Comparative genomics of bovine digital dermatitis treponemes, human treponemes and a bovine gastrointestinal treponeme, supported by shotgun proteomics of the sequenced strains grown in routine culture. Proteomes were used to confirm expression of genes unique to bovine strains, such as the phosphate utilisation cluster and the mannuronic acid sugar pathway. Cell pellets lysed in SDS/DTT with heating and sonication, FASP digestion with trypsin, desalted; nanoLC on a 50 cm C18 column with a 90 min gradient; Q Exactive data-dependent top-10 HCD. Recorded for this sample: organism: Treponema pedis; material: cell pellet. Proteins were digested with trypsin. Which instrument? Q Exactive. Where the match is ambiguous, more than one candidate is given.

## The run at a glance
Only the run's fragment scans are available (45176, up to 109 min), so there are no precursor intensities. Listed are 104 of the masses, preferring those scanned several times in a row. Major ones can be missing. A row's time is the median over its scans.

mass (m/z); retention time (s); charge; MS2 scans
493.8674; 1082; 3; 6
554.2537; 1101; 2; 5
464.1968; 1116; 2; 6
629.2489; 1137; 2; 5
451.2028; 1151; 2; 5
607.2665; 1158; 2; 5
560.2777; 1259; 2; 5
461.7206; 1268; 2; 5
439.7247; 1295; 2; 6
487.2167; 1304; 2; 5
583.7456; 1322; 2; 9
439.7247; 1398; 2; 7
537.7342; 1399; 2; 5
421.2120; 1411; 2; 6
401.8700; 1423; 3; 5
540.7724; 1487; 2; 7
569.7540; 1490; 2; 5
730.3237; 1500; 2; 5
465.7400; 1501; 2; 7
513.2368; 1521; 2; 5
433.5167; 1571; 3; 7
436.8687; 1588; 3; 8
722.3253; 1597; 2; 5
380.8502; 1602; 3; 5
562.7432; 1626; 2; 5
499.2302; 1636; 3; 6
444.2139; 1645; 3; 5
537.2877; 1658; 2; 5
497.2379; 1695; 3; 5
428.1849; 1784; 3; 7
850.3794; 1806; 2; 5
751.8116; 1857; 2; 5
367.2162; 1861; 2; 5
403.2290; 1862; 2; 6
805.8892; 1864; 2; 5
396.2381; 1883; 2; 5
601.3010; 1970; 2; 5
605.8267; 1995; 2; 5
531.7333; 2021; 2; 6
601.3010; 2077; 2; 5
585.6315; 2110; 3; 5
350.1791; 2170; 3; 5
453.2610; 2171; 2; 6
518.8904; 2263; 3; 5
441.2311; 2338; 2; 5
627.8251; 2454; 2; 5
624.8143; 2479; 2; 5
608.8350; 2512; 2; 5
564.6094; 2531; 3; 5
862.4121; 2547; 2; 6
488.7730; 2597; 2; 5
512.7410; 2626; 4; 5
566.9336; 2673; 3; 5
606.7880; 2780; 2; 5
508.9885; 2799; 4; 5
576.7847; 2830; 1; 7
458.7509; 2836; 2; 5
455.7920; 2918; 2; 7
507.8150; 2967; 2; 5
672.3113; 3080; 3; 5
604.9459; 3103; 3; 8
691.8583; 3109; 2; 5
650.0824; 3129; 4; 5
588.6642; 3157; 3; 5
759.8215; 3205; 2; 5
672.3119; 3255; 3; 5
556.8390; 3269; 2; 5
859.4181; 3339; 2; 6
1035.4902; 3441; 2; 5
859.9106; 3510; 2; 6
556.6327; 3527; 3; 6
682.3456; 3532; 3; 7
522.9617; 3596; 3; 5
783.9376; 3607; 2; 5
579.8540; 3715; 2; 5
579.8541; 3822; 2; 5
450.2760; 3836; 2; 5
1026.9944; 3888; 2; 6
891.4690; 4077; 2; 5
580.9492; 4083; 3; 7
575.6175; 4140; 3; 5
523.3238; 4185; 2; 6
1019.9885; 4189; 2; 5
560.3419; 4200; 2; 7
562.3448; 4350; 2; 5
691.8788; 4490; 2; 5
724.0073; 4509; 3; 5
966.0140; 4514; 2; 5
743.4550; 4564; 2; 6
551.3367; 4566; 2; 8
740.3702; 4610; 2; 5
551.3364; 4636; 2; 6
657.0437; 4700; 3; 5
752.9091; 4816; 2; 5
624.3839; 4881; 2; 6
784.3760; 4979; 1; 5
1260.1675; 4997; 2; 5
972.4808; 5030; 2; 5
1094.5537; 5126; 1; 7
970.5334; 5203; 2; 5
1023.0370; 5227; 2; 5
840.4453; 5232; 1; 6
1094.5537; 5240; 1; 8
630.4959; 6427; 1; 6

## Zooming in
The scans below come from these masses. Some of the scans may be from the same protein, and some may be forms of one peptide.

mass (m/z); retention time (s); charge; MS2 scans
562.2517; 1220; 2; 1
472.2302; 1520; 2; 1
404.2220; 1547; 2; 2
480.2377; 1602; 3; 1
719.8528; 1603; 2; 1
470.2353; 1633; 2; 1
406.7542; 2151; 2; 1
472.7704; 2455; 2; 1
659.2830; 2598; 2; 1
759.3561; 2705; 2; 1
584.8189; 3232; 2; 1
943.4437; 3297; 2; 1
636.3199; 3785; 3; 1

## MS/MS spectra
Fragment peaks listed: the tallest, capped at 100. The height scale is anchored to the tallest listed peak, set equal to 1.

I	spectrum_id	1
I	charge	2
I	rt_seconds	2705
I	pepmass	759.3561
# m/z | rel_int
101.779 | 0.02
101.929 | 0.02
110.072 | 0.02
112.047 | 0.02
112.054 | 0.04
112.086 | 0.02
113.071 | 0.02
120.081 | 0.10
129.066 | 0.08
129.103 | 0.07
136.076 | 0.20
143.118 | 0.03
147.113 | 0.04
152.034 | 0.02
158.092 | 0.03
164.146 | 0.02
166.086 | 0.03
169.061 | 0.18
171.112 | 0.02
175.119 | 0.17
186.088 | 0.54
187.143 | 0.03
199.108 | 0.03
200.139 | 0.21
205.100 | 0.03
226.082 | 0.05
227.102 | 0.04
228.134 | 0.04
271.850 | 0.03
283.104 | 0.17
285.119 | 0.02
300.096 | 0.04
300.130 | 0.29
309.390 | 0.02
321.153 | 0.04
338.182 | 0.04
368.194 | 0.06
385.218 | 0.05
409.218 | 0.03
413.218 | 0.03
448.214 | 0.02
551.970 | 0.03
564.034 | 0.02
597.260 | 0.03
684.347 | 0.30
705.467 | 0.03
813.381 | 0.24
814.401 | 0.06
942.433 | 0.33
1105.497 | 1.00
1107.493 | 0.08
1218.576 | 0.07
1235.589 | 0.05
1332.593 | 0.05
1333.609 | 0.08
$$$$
Annotation:
- R-NH3 immonium, 112.086
- F immonium, 120.081
- Y immonium, 136.076
- a2, 158.092
- b2-NH3, 169.061
- y1, 175.119
- b2, 186.088
- int. NI-CO, 200.139
- int. NI, 228.134
- b3-NH3, 283.104
- b3, 300.130
- y2-NH3, 321.153
- y2, 338.182
- a4, 385.218
- y3, 409.218
- b4, 413.218
- y6, 684.347
- y7, 813.381
- y8, 942.433
- y9, 1105.497
- y10, 1218.576
Matches:
  GQNIYEEGFAAYR | firm, 99%

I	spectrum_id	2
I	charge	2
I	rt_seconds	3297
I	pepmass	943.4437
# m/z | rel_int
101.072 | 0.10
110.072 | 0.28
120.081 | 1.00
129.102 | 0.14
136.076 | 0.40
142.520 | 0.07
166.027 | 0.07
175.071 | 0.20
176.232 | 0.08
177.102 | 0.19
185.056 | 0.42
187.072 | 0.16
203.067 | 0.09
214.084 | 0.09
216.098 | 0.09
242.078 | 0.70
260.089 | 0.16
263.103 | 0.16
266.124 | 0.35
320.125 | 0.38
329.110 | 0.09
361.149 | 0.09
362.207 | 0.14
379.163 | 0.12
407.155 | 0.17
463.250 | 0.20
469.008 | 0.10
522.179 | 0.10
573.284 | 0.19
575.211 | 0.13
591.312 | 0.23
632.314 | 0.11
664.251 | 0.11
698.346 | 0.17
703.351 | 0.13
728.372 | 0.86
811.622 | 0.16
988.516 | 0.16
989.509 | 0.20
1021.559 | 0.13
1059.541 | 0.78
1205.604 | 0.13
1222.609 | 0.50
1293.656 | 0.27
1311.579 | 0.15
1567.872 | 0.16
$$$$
Annotation:
- Q immonium, 101.072
- H immonium, 110.072
- F immonium, 120.081
- y1-H2O, 129.102
- Y immonium, 136.076
- a2, 175.071
- b2-H2O, 185.056
- int. DA, 187.072
- b2, 203.067
- int. SQ, 216.098
- b3-H2O, 242.078
- b3, 260.089
- int. FD, 263.103
- int. HQ, 266.124
- int. GFD, 320.125
- y3, 362.207
- a4, 379.163
- b4, 407.155
- y4, 463.250
- b5, 522.179
- b6-H2O, 575.211
- y5, 591.312
- b7, 664.251
- y6, 728.372
- y8, 988.516
- y9, 1059.541
- y10-NH3, 1205.604
- y10, 1222.609
- y11, 1293.656
Matches:
  DSGFDAAYAFIHQTSQK | firm, 99%

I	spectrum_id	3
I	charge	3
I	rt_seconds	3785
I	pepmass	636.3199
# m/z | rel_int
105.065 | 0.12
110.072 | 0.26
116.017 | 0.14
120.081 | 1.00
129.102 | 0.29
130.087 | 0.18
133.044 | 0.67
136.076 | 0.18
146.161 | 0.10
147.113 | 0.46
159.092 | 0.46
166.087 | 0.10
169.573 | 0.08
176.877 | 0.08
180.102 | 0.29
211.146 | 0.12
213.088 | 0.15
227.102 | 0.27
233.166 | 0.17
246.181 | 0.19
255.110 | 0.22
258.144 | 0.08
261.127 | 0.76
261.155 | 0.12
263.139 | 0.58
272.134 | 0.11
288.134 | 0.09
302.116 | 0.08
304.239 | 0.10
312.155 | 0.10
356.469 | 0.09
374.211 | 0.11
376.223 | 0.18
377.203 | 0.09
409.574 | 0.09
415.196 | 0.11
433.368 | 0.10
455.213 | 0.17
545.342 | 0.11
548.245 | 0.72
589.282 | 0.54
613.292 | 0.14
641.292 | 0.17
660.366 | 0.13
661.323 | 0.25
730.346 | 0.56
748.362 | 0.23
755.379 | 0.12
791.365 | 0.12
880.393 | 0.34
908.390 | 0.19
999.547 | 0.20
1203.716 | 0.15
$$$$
Annotation:
- F immonium, 120.081
- y1-H2O, 129.102
- y1-NH3, 130.087
- C(cam) immonium, 133.044
- y1, 147.113
- W immonium, 159.092
- int. PE, 227.102
- y2, 246.181
- b2-NH3, 255.110
- b2, 272.134
- int. LDW, 415.196
- int. PELD, 455.213
- y4, 545.342
- b4, 548.245
- int. PELDW, 641.292
- y5, 660.366
- b5, 661.323
- b6-H2O, 730.346
- b6, 748.362
- a7, 880.393
- b7, 908.390
- y8, 999.547
Matches:
  DRFEISC[Carbamidomethyl]PELDWLVK | fair, 70%
  DRFEISC[Carbamidomethyl]PELDWIVK | speculative, 25%
The I/L forms fit the peaks equally well.

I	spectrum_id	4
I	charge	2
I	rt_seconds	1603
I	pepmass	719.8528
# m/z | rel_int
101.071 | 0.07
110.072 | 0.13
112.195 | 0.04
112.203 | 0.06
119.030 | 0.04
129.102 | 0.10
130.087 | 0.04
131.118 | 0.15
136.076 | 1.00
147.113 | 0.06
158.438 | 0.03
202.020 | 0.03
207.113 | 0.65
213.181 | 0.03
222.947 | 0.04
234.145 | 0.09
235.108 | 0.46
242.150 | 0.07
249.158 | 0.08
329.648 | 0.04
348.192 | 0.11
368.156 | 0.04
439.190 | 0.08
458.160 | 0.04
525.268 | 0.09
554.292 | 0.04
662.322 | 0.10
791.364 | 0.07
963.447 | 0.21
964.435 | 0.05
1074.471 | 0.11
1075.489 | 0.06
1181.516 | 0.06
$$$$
Annotation:
- Q immonium, 101.071
- H immonium, 110.072
- y1-H2O, 129.102
- y1-NH3, 130.087
- Y immonium, 136.076
- y1, 147.113
- a2, 207.113
- y2, 234.145
- b2, 235.108
- int. LQ, 242.150
- b3, 348.192
- int. TEH, 368.156
- int. ATEH, 439.190
- y4, 525.268
- y5, 662.322
- y6, 791.364
- y8, 963.447
- y9-NH3, 1074.471
Matches:
  AYLQATEHYQSK | firm, 99%

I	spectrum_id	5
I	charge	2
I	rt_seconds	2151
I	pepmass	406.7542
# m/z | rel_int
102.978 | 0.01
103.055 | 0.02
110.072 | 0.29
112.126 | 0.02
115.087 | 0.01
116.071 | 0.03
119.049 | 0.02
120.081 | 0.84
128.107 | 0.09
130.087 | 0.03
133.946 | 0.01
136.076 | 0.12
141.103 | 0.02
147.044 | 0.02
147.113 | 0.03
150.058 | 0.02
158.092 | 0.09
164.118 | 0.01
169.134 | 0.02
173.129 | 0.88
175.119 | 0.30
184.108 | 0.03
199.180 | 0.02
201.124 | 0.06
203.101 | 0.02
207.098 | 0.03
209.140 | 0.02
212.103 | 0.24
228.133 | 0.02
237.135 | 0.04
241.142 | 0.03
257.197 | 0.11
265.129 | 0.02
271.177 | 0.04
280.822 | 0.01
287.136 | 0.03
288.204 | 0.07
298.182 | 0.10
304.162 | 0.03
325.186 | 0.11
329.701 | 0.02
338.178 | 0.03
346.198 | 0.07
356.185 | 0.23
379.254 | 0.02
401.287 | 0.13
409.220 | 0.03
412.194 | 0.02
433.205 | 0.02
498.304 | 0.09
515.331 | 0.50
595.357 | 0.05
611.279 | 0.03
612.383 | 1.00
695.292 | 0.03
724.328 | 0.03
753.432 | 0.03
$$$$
Annotation:
- y1-NH3, 158.092
- a2, 173.129
- y1, 175.119
- int. PN-CO, 184.108
- b2, 201.124
- int. PN, 212.103
- int. NI, 228.133
- y2-NH3, 271.177
- y2, 288.204
- int. IPN, 325.186
- y3, 401.287
- y4-NH3, 498.304
- y4, 515.331
- y5-NH3, 595.357
- y5, 612.383
Matches:
  SIPNIIR | firm, 99%

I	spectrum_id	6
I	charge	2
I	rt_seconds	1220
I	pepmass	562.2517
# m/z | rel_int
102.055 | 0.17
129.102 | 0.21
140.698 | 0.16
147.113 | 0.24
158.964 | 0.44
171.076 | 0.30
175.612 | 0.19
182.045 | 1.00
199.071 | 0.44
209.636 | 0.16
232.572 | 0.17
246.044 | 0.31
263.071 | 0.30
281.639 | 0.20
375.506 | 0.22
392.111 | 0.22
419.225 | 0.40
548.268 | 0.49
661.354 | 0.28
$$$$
Annotation:
- E immonium, 102.055
- y1-H2O, 129.102
- y1, 147.113
- b2-CH4SO, 199.071
- b2, 263.071
- b3, 392.111
- y4, 419.225
- y5, 548.268
- y6, 661.354
Matches:
  DM[Oxidation]EAIENSAK | firm, 99%

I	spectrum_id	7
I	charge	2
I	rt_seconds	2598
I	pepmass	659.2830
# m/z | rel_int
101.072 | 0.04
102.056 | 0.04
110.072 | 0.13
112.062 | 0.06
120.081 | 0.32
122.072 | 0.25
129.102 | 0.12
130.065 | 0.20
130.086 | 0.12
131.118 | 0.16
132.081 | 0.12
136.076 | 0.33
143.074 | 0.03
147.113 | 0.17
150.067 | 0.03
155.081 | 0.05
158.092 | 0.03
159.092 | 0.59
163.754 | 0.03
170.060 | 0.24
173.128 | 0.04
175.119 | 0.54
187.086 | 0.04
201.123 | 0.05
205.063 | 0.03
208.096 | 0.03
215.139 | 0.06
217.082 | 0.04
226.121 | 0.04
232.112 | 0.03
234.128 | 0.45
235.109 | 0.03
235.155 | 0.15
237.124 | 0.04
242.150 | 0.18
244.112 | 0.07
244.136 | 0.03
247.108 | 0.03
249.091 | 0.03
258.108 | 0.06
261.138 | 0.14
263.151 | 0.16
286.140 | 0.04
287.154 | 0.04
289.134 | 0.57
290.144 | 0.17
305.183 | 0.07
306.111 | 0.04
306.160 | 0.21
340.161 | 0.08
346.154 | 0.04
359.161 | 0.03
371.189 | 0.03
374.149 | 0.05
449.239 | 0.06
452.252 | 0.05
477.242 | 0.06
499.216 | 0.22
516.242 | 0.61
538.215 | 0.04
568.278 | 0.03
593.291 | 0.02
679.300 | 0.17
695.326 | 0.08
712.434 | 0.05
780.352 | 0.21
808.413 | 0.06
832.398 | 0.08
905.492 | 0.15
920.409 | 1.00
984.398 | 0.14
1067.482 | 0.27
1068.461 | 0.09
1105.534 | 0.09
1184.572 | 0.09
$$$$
Annotation:
- E immonium, 102.056
- F immonium, 120.081
- Y immonium, 136.076
- y1-NH3, 158.092
- W immonium, 159.092
- y1, 175.119
- y2, 290.144
- int. GM[Oxidation]T, 306.111
- a2, 306.160
- y5++, 340.161
- y4-NH3, 499.216
- y4, 516.242
- b4, 538.215
- y5, 679.300
- y6, 780.352
- y8-CH4SO, 920.409
- y8, 984.398
- y9-CH4SO, 1067.482
Matches:
  WFGM[Oxidation]TYPEDR | firm, 99%

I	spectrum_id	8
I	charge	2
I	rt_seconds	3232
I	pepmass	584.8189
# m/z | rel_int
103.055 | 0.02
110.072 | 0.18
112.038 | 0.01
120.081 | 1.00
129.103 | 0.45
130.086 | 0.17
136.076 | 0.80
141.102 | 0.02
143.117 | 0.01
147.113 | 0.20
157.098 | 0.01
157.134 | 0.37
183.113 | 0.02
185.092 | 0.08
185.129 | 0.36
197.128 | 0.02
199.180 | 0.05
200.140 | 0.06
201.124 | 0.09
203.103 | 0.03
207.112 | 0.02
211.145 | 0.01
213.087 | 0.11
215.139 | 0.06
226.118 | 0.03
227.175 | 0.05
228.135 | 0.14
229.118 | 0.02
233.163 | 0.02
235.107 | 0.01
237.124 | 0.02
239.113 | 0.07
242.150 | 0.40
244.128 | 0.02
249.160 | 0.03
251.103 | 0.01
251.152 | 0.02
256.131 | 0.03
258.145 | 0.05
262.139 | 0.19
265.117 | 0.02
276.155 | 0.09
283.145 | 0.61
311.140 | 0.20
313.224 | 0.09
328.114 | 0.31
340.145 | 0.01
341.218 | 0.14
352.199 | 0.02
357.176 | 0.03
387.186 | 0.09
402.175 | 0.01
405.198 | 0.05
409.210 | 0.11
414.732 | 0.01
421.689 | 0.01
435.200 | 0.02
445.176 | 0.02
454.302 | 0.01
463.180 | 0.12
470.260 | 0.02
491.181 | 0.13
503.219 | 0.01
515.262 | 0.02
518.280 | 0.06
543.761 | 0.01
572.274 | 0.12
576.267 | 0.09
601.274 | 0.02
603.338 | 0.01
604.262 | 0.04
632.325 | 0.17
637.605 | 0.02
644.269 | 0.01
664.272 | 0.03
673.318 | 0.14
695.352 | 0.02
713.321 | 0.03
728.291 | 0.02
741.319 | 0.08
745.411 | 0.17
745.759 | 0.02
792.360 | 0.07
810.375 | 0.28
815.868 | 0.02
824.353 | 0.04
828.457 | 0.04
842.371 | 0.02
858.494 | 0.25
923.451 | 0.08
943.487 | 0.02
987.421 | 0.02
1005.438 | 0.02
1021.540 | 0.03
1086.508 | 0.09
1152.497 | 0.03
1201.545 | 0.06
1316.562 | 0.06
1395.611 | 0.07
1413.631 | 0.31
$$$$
Annotation:
- F immonium, 120.081
- y1-H2O, 129.103
- y1-NH3, 130.086
- Y immonium, 136.076
- y1, 147.113
- y2-H2O, 258.145
- y2, 276.155
- a2, 283.145
- b2, 311.140
- int. NLE, 357.176
- y3-H2O, 387.186
- y3, 405.198
- int. LINL, 454.302
- int. INLE, 470.260
- y4, 518.280
- y5, 632.325
- y6, 745.411
- y7, 858.494
Matches:
  FYLINLEEK | firm, 99%
Further peaks fit a co-eluting peptide: IAGVPDDYLHTYFDK/3 at m/z 585.29, with b2 185.129, b3 242.150, y2 262.139, b4 341.218, y3 409.210, y4 572.274, y5 673.318, y6 810.375, y9 1201.545, y11 1413.631

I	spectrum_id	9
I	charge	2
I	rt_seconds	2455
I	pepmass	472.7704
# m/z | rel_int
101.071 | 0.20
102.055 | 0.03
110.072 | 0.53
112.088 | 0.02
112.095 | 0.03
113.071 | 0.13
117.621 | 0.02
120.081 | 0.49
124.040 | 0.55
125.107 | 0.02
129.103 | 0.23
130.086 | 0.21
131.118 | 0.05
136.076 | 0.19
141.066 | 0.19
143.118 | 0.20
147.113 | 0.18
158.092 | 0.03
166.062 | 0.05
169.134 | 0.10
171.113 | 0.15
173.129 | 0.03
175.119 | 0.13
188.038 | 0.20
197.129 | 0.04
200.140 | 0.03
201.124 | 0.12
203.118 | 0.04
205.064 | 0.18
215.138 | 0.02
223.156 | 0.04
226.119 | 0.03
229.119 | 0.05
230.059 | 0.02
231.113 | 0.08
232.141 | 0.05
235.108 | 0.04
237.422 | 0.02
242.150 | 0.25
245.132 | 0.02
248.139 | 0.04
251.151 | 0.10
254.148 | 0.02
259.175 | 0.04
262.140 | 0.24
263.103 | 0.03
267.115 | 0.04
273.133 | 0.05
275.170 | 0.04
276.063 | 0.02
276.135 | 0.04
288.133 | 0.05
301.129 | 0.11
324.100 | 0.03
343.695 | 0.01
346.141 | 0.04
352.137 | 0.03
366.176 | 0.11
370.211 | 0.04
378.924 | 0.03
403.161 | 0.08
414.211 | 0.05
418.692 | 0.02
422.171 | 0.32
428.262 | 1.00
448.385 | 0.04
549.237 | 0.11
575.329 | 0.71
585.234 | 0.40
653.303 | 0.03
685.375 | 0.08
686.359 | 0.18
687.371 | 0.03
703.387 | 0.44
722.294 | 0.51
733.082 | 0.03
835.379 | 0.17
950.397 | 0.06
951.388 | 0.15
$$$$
Annotation: no ion series assigned
Matches: unknown
Seems to contain ions of: LGM[Oxidation]FDLHYC[Carbamidomethyl]DK/3 at m/z 472.21, with y1 147.113, b2 171.113, y2 262.140, y3 422.171, y4 585.234, y5 722.294, y6 835.379, y7 950.397

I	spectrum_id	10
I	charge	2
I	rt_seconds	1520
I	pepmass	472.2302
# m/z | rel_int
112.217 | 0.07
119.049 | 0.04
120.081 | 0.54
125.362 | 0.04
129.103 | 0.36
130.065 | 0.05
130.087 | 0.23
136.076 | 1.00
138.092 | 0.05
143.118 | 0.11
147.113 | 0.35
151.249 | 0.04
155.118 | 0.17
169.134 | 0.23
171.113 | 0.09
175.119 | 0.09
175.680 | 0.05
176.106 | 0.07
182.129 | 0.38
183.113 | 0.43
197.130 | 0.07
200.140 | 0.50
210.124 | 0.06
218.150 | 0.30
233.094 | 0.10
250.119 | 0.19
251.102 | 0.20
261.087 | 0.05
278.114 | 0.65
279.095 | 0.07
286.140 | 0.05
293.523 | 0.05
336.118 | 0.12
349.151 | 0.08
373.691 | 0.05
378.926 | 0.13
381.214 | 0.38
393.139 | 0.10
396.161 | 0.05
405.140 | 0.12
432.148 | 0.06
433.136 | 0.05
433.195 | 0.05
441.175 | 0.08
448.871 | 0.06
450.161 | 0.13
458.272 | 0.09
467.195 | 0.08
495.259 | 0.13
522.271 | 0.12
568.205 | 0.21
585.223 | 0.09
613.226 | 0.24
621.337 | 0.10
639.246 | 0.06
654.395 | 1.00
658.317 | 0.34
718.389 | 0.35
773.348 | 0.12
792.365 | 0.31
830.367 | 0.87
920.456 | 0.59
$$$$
Annotation:
- y1-H2O, 129.103
- y1-NH3, 130.087
- Y immonium, 136.076
- a2, 143.118
- y1, 147.113
- b2, 171.113
- y2-H2O, 200.140
- y2, 218.150
- b3, 286.140
- int. GDY, 336.118
- int. NYA, 349.151
- y3, 381.214
- int. DYN, 393.139
- int. YNY, 441.175
- int. GDYN, 450.161
- y4, 495.259
- y5, 658.317
- y6, 773.348
- y7, 830.367
Matches:
  IGDYNYAK | firm, 99%

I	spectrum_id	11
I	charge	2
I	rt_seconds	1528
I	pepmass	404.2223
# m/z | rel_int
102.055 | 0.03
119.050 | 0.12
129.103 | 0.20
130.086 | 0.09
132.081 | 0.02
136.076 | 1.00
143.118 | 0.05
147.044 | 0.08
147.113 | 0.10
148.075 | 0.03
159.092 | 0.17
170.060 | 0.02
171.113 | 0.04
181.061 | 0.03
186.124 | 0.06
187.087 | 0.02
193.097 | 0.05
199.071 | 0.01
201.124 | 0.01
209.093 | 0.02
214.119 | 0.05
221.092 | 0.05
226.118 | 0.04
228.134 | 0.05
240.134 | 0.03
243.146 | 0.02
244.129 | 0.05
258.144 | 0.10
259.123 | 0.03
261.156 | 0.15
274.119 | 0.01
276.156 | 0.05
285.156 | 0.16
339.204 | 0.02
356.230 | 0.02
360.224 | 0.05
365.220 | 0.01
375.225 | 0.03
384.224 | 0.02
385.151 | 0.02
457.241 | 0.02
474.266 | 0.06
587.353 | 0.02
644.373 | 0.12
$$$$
Annotation:
- y1-H2O, 129.103
- y1-NH3, 130.086
- Y immonium, 136.076
- int. GL-CO, 143.118
- y1, 147.113
- int. GL, 171.113
- int. NV-CO, 186.124
- a2, 193.097
- int. NV, 214.119
- b2, 221.092
- int. LN, 228.134
- y2-H2O, 243.146
- y2-NH3, 244.129
- y2, 261.156
- int. GLN, 285.156
- y3, 360.224
- int. GLNV, 384.224
- y4-NH3, 457.241
- y4, 474.266
- y5, 587.353
- y6, 644.373
Matches:
  YGLNVNK | firm, 99%

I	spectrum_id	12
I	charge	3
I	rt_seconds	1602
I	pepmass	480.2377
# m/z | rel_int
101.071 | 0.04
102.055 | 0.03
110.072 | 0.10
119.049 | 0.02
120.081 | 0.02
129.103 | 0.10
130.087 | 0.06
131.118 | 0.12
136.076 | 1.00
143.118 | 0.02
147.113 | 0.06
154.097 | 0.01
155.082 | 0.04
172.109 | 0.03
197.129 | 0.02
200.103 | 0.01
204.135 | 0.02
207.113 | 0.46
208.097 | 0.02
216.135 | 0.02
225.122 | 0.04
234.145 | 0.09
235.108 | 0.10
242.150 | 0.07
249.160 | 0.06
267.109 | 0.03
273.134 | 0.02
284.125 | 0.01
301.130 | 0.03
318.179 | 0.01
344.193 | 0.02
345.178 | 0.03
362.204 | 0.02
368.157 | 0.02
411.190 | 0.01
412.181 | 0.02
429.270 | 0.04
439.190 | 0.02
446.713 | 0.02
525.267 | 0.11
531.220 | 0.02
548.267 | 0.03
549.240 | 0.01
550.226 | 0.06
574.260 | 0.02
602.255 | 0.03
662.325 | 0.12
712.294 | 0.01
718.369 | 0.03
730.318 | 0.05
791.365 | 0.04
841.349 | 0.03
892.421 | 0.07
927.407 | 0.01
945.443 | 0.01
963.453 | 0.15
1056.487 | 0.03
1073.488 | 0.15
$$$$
Same neutral mass as scan 4, at another charge and at about the same time. Recurring here: that scan's b2, y1, y2, y4, y5, y6 and y8.
Annotation:
- Q immonium, 101.071
- E immonium, 102.055
- H immonium, 110.072
- y1-H2O, 129.103
- y1-NH3, 130.087
- Y immonium, 136.076
- y1, 147.113
- int. QA-CO, 172.109
- int. QA, 200.103
- a2, 207.113
- y2-H2O, 216.135
- y2, 234.145
- b2, 235.108
- int. LQ, 242.150
- int. EH, 267.109
- int. HY-CO, 273.134
- int. HY, 301.130
- y3-H2O, 344.193
- y3-NH3, 345.178
- y3, 362.204
- int. TEH, 368.157
- y7++, 446.713
- y4, 525.267
- int. TEHY, 531.220
- y5, 662.325
- y6, 791.365
- y7, 892.421
- y8-H2O, 945.443
- y8, 963.453
Matches:
  AYLQATEHYQSK | firm, 99%

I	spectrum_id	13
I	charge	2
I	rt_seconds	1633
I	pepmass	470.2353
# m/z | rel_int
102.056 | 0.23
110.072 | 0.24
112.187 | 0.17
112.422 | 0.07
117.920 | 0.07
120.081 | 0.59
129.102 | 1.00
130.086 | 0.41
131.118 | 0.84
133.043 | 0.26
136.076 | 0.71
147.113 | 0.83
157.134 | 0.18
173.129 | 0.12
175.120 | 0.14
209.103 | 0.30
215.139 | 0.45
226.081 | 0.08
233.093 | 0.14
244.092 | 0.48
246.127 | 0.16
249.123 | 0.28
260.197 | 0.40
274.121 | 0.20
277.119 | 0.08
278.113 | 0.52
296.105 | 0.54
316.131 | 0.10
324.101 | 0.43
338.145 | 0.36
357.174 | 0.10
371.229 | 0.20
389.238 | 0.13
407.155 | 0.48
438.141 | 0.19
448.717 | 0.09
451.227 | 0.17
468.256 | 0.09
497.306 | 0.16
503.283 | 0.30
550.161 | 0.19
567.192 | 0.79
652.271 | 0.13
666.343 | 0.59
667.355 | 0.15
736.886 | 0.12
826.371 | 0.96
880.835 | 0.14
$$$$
Annotation:
- E immonium, 102.056
- y1-H2O, 129.102
- y1-NH3, 130.086
- C(cam) immonium, 133.043
- Y immonium, 136.076
- y1, 147.113
- a2, 246.127
- y2, 260.197
- b2, 274.121
- int. NEI, 357.174
- y3-H2O, 371.229
- y3, 389.238
- int. YNE, 407.155
- int. C[Carbamidomethyl]YN, 438.141
- y4, 503.283
- y5, 666.343
- y6, 826.371
Matches:
  IC[Carbamidomethyl]YNEIK | firm, 99%

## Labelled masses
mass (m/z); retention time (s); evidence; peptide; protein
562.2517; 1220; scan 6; DM[Oxidation]EAIENSAK; Uncharacterized protein (S6A280)
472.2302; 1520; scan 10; IGDYNYAK; Uncharacterized protein (S6A280)
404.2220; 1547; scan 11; YGLNVNK; Uncharacterized protein (S6A280)
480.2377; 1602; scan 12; AYLQATEHYQSK; Uncharacterized protein (S6A280)
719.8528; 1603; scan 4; AYLQATEHYQSK; Uncharacterized protein (S6A280)
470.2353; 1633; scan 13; IC[Carbamidomethyl]YNEIK; Uncharacterized protein (S6A280)
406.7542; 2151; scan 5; SIPNIIR; Pallilysin beta barrel domain-containing protein (S5ZX21)
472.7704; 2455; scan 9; unlabelled; -
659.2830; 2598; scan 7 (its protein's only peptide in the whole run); WFGM[Oxidation]TYPEDR; Nucleotidyl transferase domain-containing protein (A0AA87TEI5) (rests on one peptide)
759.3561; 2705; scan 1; GQNIYEEGFAAYR; Pallilysin beta barrel domain-containing protein (S5ZX21)
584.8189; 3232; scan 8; FYLINLEEK; Pallilysin beta barrel domain-containing protein (S5ZX21)
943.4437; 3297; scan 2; DSGFDAAYAFIHQTSQK; Uncharacterized protein (S6A280)
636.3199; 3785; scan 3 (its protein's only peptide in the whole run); DRFEISC[Carbamidomethyl]PELDWLVK (I or L uncertain); Galactokinase (A0AA87NRA7) (rests on one peptide)

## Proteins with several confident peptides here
- Scans 1, 5 and 8: 3 peptides of Pallilysin beta barrel domain-containing protein (TPE_0045, S5ZX21, Treponema pedis). These scans cover residues 197-209, 329-335 and 452-460 of its 493 residues.
- Scans 2, 4, 6, 10, 11, 12 and 13: 6 peptides of Uncharacterized protein (TPE_2681, S6A280, Treponema pedis). These scans cover residues 39-50, 194-208, 223-232, 248-254 and 294-310 of its 398 residues.